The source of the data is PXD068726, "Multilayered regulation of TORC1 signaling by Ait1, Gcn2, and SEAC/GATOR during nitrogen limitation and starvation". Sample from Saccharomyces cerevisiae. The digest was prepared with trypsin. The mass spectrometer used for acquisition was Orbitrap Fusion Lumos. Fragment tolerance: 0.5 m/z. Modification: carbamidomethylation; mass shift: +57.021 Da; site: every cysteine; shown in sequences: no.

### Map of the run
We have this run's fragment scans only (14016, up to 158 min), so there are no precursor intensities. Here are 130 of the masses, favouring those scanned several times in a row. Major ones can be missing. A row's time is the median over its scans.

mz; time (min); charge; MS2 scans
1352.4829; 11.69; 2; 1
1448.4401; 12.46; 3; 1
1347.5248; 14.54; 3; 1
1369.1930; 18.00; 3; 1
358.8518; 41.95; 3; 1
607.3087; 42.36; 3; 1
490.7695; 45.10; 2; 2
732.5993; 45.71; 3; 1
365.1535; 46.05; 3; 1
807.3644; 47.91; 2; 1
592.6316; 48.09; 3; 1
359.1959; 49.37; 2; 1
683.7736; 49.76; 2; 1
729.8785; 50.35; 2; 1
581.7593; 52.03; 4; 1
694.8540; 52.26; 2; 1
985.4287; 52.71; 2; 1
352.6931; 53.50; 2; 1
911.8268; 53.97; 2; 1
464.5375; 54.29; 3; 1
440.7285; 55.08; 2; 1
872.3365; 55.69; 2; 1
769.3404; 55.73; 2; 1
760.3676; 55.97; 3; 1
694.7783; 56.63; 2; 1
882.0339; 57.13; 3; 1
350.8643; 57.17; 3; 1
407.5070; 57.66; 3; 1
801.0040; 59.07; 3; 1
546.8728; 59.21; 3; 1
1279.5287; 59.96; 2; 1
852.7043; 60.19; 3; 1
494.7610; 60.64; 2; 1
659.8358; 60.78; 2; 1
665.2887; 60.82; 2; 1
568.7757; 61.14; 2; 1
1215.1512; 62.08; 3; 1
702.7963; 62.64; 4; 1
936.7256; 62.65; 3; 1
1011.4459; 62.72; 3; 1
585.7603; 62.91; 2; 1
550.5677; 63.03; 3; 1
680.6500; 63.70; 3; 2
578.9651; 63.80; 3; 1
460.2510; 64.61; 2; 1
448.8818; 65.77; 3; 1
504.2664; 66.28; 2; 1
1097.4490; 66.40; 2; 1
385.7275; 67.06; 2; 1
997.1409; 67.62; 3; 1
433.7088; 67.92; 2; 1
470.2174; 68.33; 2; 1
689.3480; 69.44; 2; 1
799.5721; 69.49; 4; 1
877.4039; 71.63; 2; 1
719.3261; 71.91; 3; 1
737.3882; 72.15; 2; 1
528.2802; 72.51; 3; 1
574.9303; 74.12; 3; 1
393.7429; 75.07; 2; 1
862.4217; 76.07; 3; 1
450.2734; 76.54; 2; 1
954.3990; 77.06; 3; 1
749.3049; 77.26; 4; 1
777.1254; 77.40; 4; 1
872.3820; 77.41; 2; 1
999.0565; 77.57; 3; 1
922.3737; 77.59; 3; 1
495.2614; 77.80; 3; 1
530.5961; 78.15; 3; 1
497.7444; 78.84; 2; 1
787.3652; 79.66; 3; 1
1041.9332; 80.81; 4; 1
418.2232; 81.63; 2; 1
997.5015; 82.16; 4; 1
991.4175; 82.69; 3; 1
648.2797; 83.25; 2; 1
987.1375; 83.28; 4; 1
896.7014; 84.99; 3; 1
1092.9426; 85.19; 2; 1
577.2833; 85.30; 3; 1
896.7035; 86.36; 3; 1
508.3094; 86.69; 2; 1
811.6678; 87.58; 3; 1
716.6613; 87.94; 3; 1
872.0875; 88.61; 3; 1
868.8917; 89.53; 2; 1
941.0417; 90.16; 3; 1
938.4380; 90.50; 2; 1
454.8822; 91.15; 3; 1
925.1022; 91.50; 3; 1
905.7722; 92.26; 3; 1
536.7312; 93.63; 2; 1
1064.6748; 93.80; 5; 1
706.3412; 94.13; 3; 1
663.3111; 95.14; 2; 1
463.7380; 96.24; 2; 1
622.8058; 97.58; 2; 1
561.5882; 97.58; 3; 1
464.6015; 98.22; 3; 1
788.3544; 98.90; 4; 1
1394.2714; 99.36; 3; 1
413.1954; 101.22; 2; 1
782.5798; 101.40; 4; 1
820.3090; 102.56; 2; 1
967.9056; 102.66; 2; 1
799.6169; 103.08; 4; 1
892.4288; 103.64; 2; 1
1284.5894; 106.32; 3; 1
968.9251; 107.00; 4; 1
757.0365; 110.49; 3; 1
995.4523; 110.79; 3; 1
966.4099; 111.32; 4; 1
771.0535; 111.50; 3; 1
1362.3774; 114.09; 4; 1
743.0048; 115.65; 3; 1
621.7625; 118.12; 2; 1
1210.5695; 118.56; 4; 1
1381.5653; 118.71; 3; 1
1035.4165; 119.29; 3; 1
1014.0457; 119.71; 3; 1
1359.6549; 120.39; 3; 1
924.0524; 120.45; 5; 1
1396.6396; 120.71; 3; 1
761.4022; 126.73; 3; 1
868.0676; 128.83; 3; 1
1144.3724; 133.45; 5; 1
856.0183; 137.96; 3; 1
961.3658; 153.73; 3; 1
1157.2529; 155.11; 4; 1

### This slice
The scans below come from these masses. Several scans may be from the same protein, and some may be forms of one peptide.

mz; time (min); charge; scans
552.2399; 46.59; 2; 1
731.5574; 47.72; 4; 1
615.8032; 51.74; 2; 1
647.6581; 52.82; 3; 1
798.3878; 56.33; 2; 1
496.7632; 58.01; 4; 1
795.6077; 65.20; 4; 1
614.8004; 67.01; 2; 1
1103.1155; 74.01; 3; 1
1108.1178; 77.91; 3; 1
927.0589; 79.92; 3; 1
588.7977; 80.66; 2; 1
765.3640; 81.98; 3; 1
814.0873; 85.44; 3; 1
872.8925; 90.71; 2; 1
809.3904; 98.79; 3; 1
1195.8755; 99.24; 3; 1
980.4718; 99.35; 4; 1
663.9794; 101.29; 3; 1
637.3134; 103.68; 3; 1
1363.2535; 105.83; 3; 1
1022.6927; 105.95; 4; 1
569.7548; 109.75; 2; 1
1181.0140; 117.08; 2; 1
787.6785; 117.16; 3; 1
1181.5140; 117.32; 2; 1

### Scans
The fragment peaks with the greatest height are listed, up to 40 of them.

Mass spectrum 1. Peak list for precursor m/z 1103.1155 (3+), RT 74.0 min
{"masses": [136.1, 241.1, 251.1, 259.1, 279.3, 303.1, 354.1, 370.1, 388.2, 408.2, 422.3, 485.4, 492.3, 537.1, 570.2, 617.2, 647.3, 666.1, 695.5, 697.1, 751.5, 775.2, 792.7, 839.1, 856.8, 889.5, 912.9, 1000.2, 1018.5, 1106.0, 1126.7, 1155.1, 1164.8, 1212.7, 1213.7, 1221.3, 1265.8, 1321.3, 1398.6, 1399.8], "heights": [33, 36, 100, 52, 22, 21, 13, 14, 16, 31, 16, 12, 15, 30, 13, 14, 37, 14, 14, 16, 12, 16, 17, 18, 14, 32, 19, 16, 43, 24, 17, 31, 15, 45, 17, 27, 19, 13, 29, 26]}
Peak identities: 303.1 = y2 | 647.3 = y5 | 775.2 = y6 | 388.2 = y6^2 | 889.5 = y7 | 1018.5 = y8 | 1212.7 = y10 | 1398.6 = y12 | 792.7 = y14^2 | 856.8 = y15^2 | 279.3 = b2 | 408.2 = b3 | 537.1 = b4 | 666.1 = b5 | 251.1 = a2 | 136.1 = immonium Y | 1213.7 = y10 13C
Peptide candidates:
1. DYEEELAN(+0.98)DQEEEEGQGEGHENQSQEQR	50%
2. DYEEELANDQ(+0.98)EEEEGQGEGHENQSQEQR	30%
3. DYEEELANDQEEEEGQ(+0.98)GEGHENQSQEQR	10%
Positional isomers that this scan does not fully resolve.

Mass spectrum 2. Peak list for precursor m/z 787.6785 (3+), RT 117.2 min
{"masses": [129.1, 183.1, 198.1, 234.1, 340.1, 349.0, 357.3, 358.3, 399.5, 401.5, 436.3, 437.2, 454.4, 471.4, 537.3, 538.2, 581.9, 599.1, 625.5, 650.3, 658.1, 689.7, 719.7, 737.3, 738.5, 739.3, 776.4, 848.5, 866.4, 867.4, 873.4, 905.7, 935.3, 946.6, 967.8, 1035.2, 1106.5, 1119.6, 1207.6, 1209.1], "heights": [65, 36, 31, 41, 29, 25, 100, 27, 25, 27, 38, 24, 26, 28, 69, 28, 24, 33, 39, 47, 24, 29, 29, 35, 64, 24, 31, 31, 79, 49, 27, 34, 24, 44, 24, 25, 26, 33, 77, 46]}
Peak identities: 234.1 = y2 | 349.0 = y3 | 436.3 = y4 | 537.3 = y5 | 650.3 = y6 | 737.3 = y7 | 866.4 = y8 | 129.1 = y1-H2O | 689.7 = b12-H2O^2 | 538.2 = y5 13C | 867.4 = y8 13C
Peptide candidates:
1. QINENTS(+79.97)DLEDGVESITSDSK	50%
2. QINENT(+79.97)SDLEDGVESITSDSK	40%
Positional isomers that this scan does not fully resolve.

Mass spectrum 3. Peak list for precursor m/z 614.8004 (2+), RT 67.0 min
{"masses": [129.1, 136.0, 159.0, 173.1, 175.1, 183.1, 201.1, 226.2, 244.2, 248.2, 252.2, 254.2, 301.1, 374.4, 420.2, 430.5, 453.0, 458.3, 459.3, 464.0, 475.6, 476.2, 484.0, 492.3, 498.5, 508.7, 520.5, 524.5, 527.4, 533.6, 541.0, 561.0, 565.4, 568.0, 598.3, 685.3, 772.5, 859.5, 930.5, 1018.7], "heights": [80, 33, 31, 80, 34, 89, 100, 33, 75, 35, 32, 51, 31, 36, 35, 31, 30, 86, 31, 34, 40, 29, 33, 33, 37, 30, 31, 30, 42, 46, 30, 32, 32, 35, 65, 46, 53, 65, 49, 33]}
Peak identities: 248.2 = y2 | 458.3 = y4 | 201.1 = b2 | 129.1 = y1-H2O | 527.4 = y5-H3PO4 | 598.3 = y6-H3PO4 | 685.3 = y7-H3PO4 | 772.5 = y8-H3PO4 | 859.5 = y9-H3PO4 | 930.5 = y10-H3PO4 | 183.1 = b2-H2O | 254.2 = b3-H2O | 173.1 = a2 | 244.2 = a3 | 459.3 = y4 13C
Peptide candidates:
1. LSASSSAS(+79.97)PITK	95%

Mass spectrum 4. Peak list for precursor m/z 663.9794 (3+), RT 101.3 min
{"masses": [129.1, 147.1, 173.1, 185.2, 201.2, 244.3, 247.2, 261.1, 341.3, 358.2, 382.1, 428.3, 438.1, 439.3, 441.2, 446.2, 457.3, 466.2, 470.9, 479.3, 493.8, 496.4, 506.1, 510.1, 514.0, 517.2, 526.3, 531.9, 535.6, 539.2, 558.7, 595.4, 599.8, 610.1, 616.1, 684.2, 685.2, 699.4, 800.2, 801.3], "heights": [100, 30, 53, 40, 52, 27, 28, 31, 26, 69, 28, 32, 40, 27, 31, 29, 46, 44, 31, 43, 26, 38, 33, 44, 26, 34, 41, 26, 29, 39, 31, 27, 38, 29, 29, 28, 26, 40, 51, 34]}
Peak identities: 147.1 = y1 | 261.1 = y2 | 358.2 = y3 | 699.4 = y6 | 800.2 = y7 | 539.2 = y9^2 | 201.2 = b2 | 173.1 = a2 | 341.3 = y3-NH3 or y6-H2O^2 | 801.3 = y7 13C
Peptide candidates:
1. LSDIKLEDFETSSS(+79.97)PNK	75%
2. LSDIKLEDFETSS(+79.97)SPNK	10%
3. LSDIKLEDFETS(+79.97)SSPNK	10%
Positional isomers that this scan does not fully resolve.

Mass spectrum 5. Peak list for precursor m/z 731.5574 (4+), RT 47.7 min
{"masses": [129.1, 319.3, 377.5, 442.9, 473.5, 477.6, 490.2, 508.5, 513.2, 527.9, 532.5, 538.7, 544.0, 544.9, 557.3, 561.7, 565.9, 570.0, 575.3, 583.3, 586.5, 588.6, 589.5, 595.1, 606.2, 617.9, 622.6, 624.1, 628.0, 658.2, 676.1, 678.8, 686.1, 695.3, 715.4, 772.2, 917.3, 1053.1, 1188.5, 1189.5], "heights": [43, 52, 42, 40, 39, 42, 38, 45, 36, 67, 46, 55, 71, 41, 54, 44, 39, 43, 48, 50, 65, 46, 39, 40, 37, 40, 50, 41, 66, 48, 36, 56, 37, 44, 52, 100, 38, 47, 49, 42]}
Peak identities: 319.3 = y3 | 513.2 = y5 | 628.0 = y6 | 715.4 = y7 | 1188.5 = y13 | 658.2 = b6 | 772.2 = y8 or b7 | 1189.5 = y13 13C
Peptide candidates:
1. DTRGNNNNQDESDFQTGNGSGSN(+0.98)GHGSR	70%
2. DTRGNNNNQDESDFQTGN(+0.98)GSGSNGHGSR	10%
Positional isomers that this scan does not fully resolve.

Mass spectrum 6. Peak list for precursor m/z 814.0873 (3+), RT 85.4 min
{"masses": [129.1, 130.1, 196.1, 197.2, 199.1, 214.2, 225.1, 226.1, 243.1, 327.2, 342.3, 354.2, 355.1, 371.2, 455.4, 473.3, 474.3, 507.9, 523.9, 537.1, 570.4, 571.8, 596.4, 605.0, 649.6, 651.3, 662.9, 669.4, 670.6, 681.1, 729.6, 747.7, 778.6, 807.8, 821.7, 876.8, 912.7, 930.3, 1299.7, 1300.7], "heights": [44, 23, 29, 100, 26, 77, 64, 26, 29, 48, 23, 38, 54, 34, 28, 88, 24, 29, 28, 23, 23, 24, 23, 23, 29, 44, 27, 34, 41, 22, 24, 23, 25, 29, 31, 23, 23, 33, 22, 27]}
Peak identities: 473.3 = y4 | 669.4 = y6 | 1300.7 = y11 | 651.3 = y11^2 | 778.6 = y14^2 | 821.7 = y15^2 | 371.2 = b3 | 129.1 = y1-H2O | 455.4 = y4-H2O | 1299.7 = y12-H3PO4 | 729.6 = y14-H3PO4^2 | 930.3 = y18-H3PO4^2 | 225.1 = b2-NH3 | 354.2 = b3-NH3 | 214.2 = a2 | 474.3 = y4 13C
Peptide candidates:
1. QLELSINSASPNVNHS(+79.97)PVPTKK	75%
2. QLELSINSAS(+79.97)PNVNHSPVPTKK	10%
Positional isomers that this scan does not fully resolve.

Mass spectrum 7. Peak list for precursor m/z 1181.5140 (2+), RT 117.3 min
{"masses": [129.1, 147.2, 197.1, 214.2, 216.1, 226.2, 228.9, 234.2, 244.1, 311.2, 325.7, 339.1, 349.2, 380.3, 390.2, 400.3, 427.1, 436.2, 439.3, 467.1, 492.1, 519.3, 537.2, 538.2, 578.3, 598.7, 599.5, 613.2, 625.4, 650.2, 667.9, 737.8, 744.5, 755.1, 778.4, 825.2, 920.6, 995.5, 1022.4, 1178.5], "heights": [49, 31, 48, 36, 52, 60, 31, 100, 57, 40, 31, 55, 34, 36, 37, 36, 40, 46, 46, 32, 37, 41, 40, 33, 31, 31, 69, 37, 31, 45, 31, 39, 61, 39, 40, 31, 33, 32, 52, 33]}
Peak identities: 147.2 = y1 | 234.2 = y2 | 349.2 = y3 | 436.2 = y4 | 537.2 = y5 | 650.2 = y6 | 1022.4 = y10 | 599.5 = b5 | 129.1 = y1-H2O | 339.1 = b3-NH3 | 214.2 = a2
Peptide candidates:
1. QINENT(+79.97)SDLEDGVESITSDSK picked at isotope +1	45%
2. QINENTS(+79.97)DLEDGVESITSDSK picked at isotope +1	40%
Positional isomers that this scan does not fully resolve.

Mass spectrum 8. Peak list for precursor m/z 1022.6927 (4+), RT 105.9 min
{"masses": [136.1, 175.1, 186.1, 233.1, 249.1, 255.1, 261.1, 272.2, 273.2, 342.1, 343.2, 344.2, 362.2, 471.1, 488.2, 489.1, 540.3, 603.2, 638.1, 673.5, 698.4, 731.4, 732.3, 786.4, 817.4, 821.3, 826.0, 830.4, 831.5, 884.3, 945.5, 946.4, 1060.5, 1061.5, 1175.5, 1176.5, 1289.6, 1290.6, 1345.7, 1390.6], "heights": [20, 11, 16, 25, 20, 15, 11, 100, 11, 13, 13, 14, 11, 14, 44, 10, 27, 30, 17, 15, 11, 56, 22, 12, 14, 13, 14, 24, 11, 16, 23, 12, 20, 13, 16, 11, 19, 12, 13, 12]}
Peak identities: 175.1 = y1 | 272.2 = y2 | 488.2 = y4 | 603.2 = y5 | 731.4 = y6 | 830.4 = y7 | 945.5 = y8 | 1060.5 = y9 | 1175.5 = y10 | 1289.6 = y11 | 1390.6 = y12 | 826.0 = y14^2 | 786.4 = b7 | 1345.7 = b12 | 673.5 = b12^2 | 255.1 = y2-NH3 | 249.1 = a2 | 136.1 = immonium Y | 489.1 = y4 13C | 732.3 = y6 13C | 831.5 = y7 13C | 946.4 = y8 13C | 1061.5 = y9 13C | 1176.5 = y10 13C | 1290.6 = y11 13C
Peptide candidates:
1. IYGKPVQEEDADIDNLPS(+79.97)DEEPYTNDDDVQDSEPR	85%

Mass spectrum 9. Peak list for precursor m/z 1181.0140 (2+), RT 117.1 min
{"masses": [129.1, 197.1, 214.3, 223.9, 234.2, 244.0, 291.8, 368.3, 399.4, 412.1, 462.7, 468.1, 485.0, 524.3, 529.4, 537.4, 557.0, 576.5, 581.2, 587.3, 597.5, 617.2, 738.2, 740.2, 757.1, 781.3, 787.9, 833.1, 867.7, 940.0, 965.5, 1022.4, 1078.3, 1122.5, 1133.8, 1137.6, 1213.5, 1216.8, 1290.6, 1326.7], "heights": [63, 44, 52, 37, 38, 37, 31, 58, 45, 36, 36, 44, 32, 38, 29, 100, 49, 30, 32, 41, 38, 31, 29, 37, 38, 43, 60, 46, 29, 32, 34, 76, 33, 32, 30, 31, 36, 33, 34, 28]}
Peak identities: 234.2 = y2 | 537.4 = y5 | 965.5 = y9 | 1022.4 = y10 | 1137.6 = y11 | 485.0 = b4 | 867.7 = b7 | 129.1 = y1-H2O | 833.1 = y16-H3PO4^2 | 468.1 = b4-NH3 | 581.2 = b5-H2O | 1078.3 = b9-NH3 | 214.3 = a2
Peptide candidates:
1. QINENT(+79.97)SDLEDGVESITSDSK	45%
2. QINENTS(+79.97)DLEDGVESITSDSK	45%
Positional isomers that this scan does not fully resolve.

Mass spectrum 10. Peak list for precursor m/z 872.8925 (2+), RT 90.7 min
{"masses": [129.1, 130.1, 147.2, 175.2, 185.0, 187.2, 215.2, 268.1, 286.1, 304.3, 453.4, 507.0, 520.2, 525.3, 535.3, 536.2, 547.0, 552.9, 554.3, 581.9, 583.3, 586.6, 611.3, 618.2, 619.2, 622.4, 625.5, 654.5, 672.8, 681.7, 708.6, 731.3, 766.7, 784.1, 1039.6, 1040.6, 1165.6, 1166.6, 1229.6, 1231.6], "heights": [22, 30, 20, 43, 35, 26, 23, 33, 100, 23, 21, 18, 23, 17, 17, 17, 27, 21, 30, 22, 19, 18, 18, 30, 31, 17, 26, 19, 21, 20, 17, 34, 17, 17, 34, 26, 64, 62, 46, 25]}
Peak identities: 547.0 = y4 | 618.2 = y5 | 731.3 = y6 | 1229.6 = y11-H3PO4 | 185.0 = b2-H2O | 286.1 = b3-H2O | 175.2 = y1 or a2 | 304.3 = y2 or b3
Peptide candidates:
1. TTTIGS(+79.97)PQM(+15.99)LANEER picked at isotope +1	45%
2. TT(+79.97)TIGSPQM(+15.99)LANEER picked at isotope +1	20%
3. T(+79.97)TTIGSPQM(+15.99)LANEER picked at isotope +1	15%
4. TTT(+79.97)IGSPQM(+15.99)LANEER picked at isotope +1	10%
Positional isomers that this scan does not fully resolve.

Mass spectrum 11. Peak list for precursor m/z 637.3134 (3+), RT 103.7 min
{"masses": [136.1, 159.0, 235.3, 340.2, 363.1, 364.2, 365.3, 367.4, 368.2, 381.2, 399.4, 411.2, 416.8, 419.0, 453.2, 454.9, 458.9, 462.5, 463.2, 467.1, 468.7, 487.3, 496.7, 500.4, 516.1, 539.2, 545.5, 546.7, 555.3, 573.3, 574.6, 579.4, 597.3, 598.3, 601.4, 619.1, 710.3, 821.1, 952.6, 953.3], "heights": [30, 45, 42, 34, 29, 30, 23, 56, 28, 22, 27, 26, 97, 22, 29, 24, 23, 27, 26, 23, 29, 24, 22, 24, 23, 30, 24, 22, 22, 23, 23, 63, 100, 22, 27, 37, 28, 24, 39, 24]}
Peak identities: 363.1 = y3 | 500.4 = y4 | 597.3 = y5 | 710.3 = y6 | 952.6 = y8 | 574.6 = y10^2 | 539.2 = y14^3 | 381.2 = b7-H3PO4^2 | 487.3 = b9-H3PO4^2 | 598.3 = y5 13C
Peptide candidates:
1. KS(+79.97)SLVS(+79.97)PVLEIPHESK	40%
2. KSS(+79.97)LVS(+79.97)PVLEIPHESK	30%
3. KS(+79.97)S(+79.97)LVSPVLEIPHESK	20%
Positional isomers that this scan does not fully resolve.

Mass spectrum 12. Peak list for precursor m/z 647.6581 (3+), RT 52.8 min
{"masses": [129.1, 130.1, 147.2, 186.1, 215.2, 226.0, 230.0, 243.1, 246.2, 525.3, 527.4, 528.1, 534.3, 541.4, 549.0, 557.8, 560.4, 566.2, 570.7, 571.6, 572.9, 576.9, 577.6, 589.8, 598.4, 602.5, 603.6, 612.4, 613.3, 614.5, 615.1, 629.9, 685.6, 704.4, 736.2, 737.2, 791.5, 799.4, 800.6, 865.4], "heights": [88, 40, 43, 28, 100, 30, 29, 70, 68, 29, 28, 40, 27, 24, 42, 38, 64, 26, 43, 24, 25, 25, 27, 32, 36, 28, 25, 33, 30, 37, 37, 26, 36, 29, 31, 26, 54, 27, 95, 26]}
Peak identities: 147.2 = y1 | 246.2 = y2 | 602.5 = y5 | 129.1 = y1-H2O | 704.4 = y12-H2O^2
Peptide candidates:
1. NY(+79.97)ASEALISYFKLDVK	35%
2. NYAS(+79.97)EALISYFKLDVK	25%
3. NYASEALIS(+79.97)YFKLDVK	25%
Positional isomers that this scan does not fully resolve.

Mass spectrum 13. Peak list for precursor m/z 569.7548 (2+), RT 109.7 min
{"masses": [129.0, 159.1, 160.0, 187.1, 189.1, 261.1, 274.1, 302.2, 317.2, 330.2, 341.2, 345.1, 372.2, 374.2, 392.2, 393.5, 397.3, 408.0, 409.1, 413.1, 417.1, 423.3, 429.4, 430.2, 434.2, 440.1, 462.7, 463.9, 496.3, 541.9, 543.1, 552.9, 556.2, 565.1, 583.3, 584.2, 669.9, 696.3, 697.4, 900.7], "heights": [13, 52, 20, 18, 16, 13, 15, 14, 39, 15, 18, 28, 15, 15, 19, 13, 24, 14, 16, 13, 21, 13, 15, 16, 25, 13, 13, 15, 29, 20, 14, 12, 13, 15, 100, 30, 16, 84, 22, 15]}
Peak identities: 409.1 = y3 | 496.3 = y4 | 583.3 = y5 | 696.3 = y6 | 129.0 = b2 | 556.2 = b5 | 392.2 = y3-NH3 | 345.1 = b4-H3PO4 | 584.2 = y5 13C | 697.4 = y6 13C
Peptide candidates:
1. AGS(+79.97)FLSSSFR	99%

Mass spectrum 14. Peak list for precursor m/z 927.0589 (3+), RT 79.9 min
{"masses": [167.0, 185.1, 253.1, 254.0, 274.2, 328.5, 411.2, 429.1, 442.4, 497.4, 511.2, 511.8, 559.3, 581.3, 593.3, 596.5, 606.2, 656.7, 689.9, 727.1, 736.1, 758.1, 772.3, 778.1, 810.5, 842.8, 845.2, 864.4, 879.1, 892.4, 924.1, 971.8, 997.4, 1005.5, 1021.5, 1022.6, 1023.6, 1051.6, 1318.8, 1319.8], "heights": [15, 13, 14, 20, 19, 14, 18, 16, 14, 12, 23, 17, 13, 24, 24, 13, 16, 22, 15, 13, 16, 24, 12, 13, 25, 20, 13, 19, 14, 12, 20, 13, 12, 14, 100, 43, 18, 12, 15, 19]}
Peak identities: 274.2 = y2 | 581.3 = y5 | 810.5 = y7 | 1021.5 = y9 | 1318.8 = y12 | 879.1 = y16^2 | 253.1 = b2 | 778.1 = y14-H2O^2 | 411.2 = y3 or b4 | 1022.6 = y9 13C
Peptide candidates:
1. HDASSS(+79.97)PSSSPSSS(+79.97)PSIPNNDAVHVR	15%
2. HDASSSPSSS(+79.97)PSSS(+79.97)PSIPNNDAVHVR	5%
3. HDASS(+79.97)SPSSSPSSS(+79.97)PSIPNNDAVHVR	5%
4. HDAS(+79.97)SSPSSSPSSS(+79.97)PSIPNNDAVHVR	5%
Positional isomers that this scan does not fully resolve.

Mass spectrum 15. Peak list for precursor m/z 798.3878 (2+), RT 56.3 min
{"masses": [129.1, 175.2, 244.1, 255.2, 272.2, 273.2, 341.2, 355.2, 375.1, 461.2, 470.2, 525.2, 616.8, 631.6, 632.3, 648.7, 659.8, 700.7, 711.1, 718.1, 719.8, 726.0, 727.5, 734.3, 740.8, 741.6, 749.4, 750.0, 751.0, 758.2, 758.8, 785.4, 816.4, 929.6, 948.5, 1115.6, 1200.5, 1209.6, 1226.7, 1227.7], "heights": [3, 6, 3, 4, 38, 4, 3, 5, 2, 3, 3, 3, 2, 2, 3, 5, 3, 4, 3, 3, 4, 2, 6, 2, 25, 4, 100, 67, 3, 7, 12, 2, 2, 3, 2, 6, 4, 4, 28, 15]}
Peak identities: 175.2 = y1 | 272.2 = y2 | 244.1 = b2 | 341.2 = b3 | 255.2 = y2-NH3 | 355.2 = y3-H3PO4 | 525.2 = b5-NH3 | 1226.7 = b12-H3PO4 | 129.1 = a1 | 929.6 = a9 | 1115.6 = a11 | 749.4 = prec-H3PO4^2 | 1227.7 = b12-H3PO4 13C
Peptide candidates:
1. RSPSNLNSTSVT(+79.97)PR	55%
2. RSPSNLNS(+79.97)TSVTPR	10%
3. RSPS(+79.97)NLNSTSVTPR	10%
4. RSPSNLNST(+79.97)SVTPR	10%
Positional isomers that this scan does not fully resolve.

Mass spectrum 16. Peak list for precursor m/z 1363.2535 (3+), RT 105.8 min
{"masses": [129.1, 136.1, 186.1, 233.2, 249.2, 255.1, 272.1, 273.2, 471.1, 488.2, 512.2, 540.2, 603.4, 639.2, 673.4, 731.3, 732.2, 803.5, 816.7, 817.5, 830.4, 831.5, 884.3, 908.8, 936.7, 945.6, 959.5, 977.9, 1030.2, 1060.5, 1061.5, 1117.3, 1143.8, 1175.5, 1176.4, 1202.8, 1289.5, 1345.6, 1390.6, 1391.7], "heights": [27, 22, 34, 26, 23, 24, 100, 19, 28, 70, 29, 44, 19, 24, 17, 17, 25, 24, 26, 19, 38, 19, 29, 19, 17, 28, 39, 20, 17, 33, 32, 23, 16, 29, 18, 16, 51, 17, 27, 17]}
Same neutral mass as scan 8, in a different charge state and at about the same time. The peaks in common include scan 8's y5, y6, y7, y8, y9, y10, y11 and y12.
Peak identities: 272.1 = y2 | 488.2 = y4 | 603.4 = y5 | 731.3 = y6 | 830.4 = y7 | 945.6 = y8 | 1060.5 = y9 | 1175.5 = y10 | 1289.5 = y11 | 1390.6 = y12 | 1345.6 = b12 | 673.4 = b12^2 | 255.1 = y2-NH3 | 249.2 = a2 | 136.1 = immonium Y | 831.5 = y7 13C | 1176.4 = y10 13C | 1391.7 = y12 13C
Peptide candidates:
1. IYGKPVQEEDADIDNLPS(+79.97)DEEPYTNDDDVQDSEPR	75%
2. IYGKPVQEEDADIDNLPSDEEPYT(+79.97)NDDDVQDSEPR	10%
Positional isomers that this scan does not fully resolve.

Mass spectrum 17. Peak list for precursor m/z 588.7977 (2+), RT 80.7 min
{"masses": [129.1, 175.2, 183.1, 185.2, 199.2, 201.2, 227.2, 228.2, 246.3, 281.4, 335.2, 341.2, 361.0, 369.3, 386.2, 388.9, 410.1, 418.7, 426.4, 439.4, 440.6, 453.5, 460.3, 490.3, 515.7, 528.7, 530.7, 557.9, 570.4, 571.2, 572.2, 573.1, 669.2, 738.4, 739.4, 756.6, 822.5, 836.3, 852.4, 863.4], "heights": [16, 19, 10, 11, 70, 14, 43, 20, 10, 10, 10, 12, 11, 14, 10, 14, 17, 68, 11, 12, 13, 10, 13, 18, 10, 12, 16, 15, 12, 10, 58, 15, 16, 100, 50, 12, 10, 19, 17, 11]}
Peak identities: 175.2 = y1 | 572.2 = y5 | 739.4 = y6 | 836.3 = y7 | 418.7 = y7^2 | 227.2 = b2 | 341.2 = b3 | 738.4 = y7-H3PO4 | 852.4 = y8-H3PO4 | 199.2 = a2 | 573.1 = y5 13C
Peptide candidates:
1. LLNPS(+79.97)PNSVR	95%

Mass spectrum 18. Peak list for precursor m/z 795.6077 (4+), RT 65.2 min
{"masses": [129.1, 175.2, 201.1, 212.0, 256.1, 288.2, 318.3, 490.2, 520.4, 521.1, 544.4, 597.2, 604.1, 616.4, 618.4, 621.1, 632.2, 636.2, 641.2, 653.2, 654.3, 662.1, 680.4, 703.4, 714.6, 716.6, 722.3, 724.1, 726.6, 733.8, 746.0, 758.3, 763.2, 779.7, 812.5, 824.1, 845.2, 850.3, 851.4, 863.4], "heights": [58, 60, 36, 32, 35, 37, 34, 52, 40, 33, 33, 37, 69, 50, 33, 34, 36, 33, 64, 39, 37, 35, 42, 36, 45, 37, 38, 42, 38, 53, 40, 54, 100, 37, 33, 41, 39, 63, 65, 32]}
Peak identities: 175.2 = y1 | 520.4 = y4 | 763.2 = y6 | 850.3 = y7 | 544.4 = b6
Peptide candidates:
1. KSSVAALS(+79.97)PFTNNHHASSGQNNSENSEER	45%
2. KSSVAALSPFTNNHHAS(+79.97)SGQNNSENSEER	15%
3. KSSVAALSPFTNNHHASS(+79.97)GQNNSENSEER	10%
4. KSS(+79.97)VAALSPFTNNHHASSGQNNSENSEER	5%
Positional isomers that this scan does not fully resolve.

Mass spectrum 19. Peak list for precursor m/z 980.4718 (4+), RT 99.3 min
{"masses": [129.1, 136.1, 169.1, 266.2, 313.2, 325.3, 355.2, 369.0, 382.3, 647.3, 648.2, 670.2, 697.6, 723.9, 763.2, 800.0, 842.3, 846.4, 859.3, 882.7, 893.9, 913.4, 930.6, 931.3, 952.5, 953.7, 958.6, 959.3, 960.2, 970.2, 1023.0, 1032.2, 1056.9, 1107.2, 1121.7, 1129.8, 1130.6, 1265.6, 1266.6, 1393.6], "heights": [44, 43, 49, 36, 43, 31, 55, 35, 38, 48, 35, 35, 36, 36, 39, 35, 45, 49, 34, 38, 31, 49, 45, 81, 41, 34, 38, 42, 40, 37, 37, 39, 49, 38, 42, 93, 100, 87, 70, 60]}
Peak identities: 952.5 = y9 | 1265.6 = y12 | 1393.6 = y13 | 129.1 = y1-H2O | 1107.2 = b21-H2O^2 | 136.1 = immonium Y | 1266.6 = y12 13C
Peptide candidates:
1. ASLDYDPSVPNTSYAPVQSAS(+79.97)PVVKPTDNTSSSSNKK	40%
2. ASLDYDPSVPNTSYAPVQS(+79.97)ASPVVKPTDNTSSSSNKK	10%
Positional isomers that this scan does not fully resolve.

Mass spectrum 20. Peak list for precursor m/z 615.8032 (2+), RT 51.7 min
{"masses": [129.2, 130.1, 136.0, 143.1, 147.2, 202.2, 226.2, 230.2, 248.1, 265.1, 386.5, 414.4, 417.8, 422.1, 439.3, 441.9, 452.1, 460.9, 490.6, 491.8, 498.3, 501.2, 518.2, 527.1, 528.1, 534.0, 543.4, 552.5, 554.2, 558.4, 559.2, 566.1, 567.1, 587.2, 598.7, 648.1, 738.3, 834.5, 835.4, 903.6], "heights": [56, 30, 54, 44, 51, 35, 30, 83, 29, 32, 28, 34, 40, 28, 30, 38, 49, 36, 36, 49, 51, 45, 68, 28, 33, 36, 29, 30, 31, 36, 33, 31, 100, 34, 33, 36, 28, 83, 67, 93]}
Peak identities: 147.2 = y1 | 248.1 = y2 | 498.3 = y4 | 501.2 = y9^2 | 230.2 = b2 | 129.2 = y1-H2O | 903.6 = y9-H3PO4 | 202.2 = a2 | 567.1 = prec-H3PO4^2
Peptide candidates:
1. TQPS(+79.97)PAAHITK	98%

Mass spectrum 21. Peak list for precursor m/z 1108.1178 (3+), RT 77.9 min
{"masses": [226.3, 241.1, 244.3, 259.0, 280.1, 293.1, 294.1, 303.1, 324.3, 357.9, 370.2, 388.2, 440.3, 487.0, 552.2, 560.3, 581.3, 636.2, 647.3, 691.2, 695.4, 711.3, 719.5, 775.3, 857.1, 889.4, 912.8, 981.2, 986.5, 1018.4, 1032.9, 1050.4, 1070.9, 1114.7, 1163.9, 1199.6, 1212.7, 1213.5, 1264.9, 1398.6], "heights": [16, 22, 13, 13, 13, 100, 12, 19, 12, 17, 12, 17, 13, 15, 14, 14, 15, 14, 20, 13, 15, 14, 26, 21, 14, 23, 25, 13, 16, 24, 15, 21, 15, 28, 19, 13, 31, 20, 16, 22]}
Peak identities: 303.1 = y2 | 560.3 = y4 | 647.3 = y5 | 324.3 = y5^2 | 775.3 = y6 | 388.2 = y6^2 | 889.4 = y7 | 1018.4 = y8 | 1212.7 = y10 | 1398.6 = y12 | 857.1 = y15^2 | 1050.4 = y18^2 | 1114.7 = y19^2 | 912.8 = y16-NH3^2 or y16-H2O^2 | 1213.5 = y10 13C
Peptide candidates:
1. DYEEELSNDQEEEEGQGEGHENQSQEQR	90%

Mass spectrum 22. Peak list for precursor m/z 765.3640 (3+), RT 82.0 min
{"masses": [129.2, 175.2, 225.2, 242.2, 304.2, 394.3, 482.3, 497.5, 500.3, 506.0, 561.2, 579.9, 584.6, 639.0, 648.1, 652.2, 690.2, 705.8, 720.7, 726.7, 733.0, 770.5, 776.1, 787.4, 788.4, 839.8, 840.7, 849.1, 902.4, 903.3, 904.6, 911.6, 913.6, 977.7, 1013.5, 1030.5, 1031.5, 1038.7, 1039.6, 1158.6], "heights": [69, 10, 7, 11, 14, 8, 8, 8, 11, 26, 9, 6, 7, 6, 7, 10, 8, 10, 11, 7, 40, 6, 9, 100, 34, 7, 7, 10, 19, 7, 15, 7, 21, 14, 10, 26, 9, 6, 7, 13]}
Peak identities: 175.2 = y1 | 304.2 = y2 | 561.2 = y4 | 787.4 = y6 | 394.3 = y6^2 | 902.4 = y7 | 1030.5 = y8 | 1158.6 = y9 | 579.9 = y9^2 | 500.3 = b4 | 770.5 = y6-NH3 | 1013.5 = y8-NH3 | 720.7 = y12-H3PO4^2 | 849.1 = y14-H3PO4^2 | 913.6 = y15-H3PO4^2 | 977.7 = y16-H3PO4^2 | 225.2 = b2-H2O | 482.3 = b4-H2O | 1038.7 = b9-H3PO4 | 648.1 = b11-H3PO4^2 | 705.8 = b12-H3PO4^2 | 733.0 = prec-H3PO4^3 | 788.4 = y6 13C | 903.3 = y7 13C | 1031.5 = y8 13C
Peptide candidates:
1. (+42.01)-SLKEEQVS(+79.97)IKQDPEQEER	98%

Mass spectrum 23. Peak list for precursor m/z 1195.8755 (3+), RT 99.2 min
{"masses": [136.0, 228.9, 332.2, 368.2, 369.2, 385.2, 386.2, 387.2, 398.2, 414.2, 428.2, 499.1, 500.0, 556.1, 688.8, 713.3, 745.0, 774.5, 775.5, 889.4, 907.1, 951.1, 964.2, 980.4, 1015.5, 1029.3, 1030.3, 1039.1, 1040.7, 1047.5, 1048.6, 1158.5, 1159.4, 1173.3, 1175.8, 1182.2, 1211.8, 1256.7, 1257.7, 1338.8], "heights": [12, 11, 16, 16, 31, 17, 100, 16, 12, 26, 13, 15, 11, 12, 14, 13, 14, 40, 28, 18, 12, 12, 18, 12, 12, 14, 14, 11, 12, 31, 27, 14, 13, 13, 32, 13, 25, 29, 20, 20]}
Peak identities: 386.2 = y3 | 499.1 = y4 | 774.5 = y6 | 889.4 = y7 | 1047.5 = y9 | 1175.8 = y10 | 1338.8 = y11 | 713.3 = y12^2 | 1029.3 = b9 | 1256.7 = b11 | 368.2 = y3-H2O | 369.2 = y3-NH3 | 1158.5 = y10-NH3 | 136.0 = immonium Y | 387.2 = y3 13C | 1257.7 = b11 13C
Peptide candidates:
1. NKVEGEENENIPSNDPAYCSYQGTDFQIPNR	90%

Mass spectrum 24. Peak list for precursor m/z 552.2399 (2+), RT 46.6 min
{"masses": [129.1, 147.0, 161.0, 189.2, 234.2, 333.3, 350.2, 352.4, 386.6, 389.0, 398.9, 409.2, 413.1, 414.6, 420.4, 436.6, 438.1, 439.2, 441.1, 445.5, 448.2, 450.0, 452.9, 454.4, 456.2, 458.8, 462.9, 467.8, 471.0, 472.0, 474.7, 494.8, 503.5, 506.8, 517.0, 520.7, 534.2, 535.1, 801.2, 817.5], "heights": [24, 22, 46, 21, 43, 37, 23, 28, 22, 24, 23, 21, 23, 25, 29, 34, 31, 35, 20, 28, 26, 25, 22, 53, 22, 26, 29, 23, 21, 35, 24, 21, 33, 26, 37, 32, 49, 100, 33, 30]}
Peak identities: 147.0 = y1 | 234.2 = y2 | 333.3 = y3 | 448.2 = y4 | 535.1 = y5 | 801.2 = y7 | 189.2 = b2 | 129.1 = y1-H2O | 352.4 = y7-H3PO4^2 | 817.5 = y8-H3PO4 | 409.2 = y8-H3PO4^2 | 161.0 = a2 | 452.9 = y9-H3PO4^2 or b4-NH3 | 503.5 = prec-H3PO4^2
Peptide candidates:
1. TSNS(+79.97)VSDVSK	95%

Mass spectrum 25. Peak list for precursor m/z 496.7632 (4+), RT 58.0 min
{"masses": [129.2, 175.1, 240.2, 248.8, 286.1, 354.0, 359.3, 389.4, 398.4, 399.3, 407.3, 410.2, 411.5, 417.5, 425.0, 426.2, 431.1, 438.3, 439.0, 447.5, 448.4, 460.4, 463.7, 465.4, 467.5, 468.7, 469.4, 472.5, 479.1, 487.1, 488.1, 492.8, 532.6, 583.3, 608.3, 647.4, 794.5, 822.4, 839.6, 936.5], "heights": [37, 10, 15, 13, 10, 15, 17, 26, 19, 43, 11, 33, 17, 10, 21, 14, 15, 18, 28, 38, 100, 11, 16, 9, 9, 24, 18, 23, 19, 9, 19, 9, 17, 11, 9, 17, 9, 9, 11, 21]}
Peak identities: 175.1 = y1 | 359.3 = y3 | 248.8 = y4^2 | 583.3 = y5 | 839.6 = y8 | 936.5 = y9 | 468.7 = y9^2 | 410.2 = b4-H3PO4 | 129.2 = a1 | 822.4 = b8-H3PO4 or y8-NH3 | 472.5 = prec-H3PO4^4
Peptide candidates:
1. RLGT(+79.97)PESVKPANASHAIR	85%
2. RLGTPES(+79.97)VKPANASHAIR	15%
Positional isomers that this scan does not fully resolve.

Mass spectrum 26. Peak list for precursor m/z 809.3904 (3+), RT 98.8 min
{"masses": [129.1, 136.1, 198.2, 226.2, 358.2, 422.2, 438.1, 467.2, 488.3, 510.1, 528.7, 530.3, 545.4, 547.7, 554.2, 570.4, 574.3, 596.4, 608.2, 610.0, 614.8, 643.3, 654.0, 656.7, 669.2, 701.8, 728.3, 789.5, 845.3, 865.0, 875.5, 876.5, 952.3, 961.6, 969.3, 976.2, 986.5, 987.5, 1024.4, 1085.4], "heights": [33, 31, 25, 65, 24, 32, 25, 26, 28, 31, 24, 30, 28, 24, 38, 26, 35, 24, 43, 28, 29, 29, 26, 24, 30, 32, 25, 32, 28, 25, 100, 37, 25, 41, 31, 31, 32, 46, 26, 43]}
Peak identities: 422.2 = y4 | 608.2 = y6 | 875.5 = y9 | 554.2 = b4 | 669.2 = b5 | 1085.4 = b9 | 129.1 = y1-H2O | 986.5 = y10-NH3 | 987.5 = b9-H3PO4 | 438.1 = b8-H3PO4^2 or y9^2 | 728.3 = a6 or y14^2 | 876.5 = y9 13C
Peptide candidates:
1. KEES(+79.97)DSESLPQLQPAVSVSSTK	50%
2. KEESDS(+79.97)ESLPQLQPAVSVSSTK	25%
3. KEESDSES(+79.97)LPQLQPAVSVSSTK	10%
Positional isomers that this scan does not fully resolve.

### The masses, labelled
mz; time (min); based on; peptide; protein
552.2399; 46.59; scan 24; TSNS(+79.97)VSDVSK; TCB3
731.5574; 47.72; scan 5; DTRGNNNNQDESDFQTGNGSGSN(+0.98)GHGSR (uncertain); SDS3, if the peptide is right
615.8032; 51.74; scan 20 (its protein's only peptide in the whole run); TQPS(+79.97)PAAHITK; DAT1 (rests on one peptide)
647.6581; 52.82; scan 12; NY(+79.97)ASEALISYFKLDVK (site uncertain); TEF4
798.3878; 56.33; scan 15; RSPSNLNSTSVT(+79.97)PR (site uncertain); TCB3
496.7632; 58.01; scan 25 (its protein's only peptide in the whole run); RLGT(+79.97)PESVKPANASHAIR (site uncertain); RGR1 (rests on one peptide)
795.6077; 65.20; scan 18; KSSVAALS(+79.97)PFTNNHHASSGQNNSENSEER (only a guess); RTG3, if the peptide is right
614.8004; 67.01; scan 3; LSASSSAS(+79.97)PITK; ALR1
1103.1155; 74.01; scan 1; DYEEELAN(+0.98)DQEEEEGQGEGHENQSQEQR (site uncertain); CDC3
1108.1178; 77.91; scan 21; DYEEELSNDQEEEEGQGEGHENQSQEQR; a variant or close relative of CDC3
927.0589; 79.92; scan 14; HDASSS(+79.97)PSSSPSSS(+79.97)PSIPNNDAVHVR (only a guess); ZDS1, if the peptide is right
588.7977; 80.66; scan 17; LLNPS(+79.97)PNSVR; BAS1
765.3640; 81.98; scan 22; (+42.01)-SLKEEQVS(+79.97)IKQDPEQEER; CDC3
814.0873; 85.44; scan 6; QLELSINSASPNVNHS(+79.97)PVPTKK (site uncertain); CDC3
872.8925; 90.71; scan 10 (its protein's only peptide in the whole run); TTTIGS(+79.97)PQM(+15.99)LANEER picked at isotope +1 (site uncertain); RGR1 (rests on one peptide)
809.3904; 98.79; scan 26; KEES(+79.97)DSESLPQLQPAVSVSSTK (site uncertain); ZDS1
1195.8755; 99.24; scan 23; NKVEGEENENIPSNDPAYCSYQGTDFQIPNR; ALR1
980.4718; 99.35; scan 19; ASLDYDPSVPNTSYAPVQSAS(+79.97)PVVKPTDNTSSSSNKK (only a guess); TCB3, if the peptide is right
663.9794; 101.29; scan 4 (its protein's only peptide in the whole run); LSDIKLEDFETSSS(+79.97)PNK (site uncertain); MET1 (rests on one peptide)
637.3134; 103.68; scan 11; KS(+79.97)SLVS(+79.97)PVLEIPHESK (site uncertain); ALR1
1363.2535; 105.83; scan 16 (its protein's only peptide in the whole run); IYGKPVQEEDADIDNLPS(+79.97)DEEPYTNDDDVQDSEPR (site uncertain); BMS1 (rests on one peptide)
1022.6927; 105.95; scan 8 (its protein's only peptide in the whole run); IYGKPVQEEDADIDNLPS(+79.97)DEEPYTNDDDVQDSEPR; BMS1 (rests on one peptide)
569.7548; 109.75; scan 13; AGS(+79.97)FLSSSFR; RTG3
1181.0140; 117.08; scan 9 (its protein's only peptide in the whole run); QINENT(+79.97)SDLEDGVESITSDSK (site uncertain); BAP2 (rests on one peptide)
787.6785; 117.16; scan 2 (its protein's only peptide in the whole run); QINENTS(+79.97)DLEDGVESITSDSK (site uncertain); BAP2 (rests on one peptide)
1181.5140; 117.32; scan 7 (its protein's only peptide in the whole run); QINENT(+79.97)SDLEDGVESITSDSK picked at isotope +1 (site uncertain); BAP2 (rests on one peptide)

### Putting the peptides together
- Scans 1, 6, 21 and 22: 4 peptides of Cell division control protein 3 (CDC3, P32457) or of its close relatives.
- Scans 3, 11 and 23: 3 peptides of Magnesium transporter ALR1 (ALR1, Q08269). These scans cover residues 169-180, 183-198 and 387-417 of its 859 residues.
- Scans 10 and 25: 2 peptides of Mediator of RNA polymerase II transcription subunit 14 (RGR1, P19263). These scans cover residues 2-16 and 1033-1050 of its 1082 residues.
- Scans 15 and 24: 2 peptides of Tricalbin-3 (TCB3, Q03640). These scans cover residues 64-73 and 1339-1352 of its 1545 residues. Scan 19 may belong here too.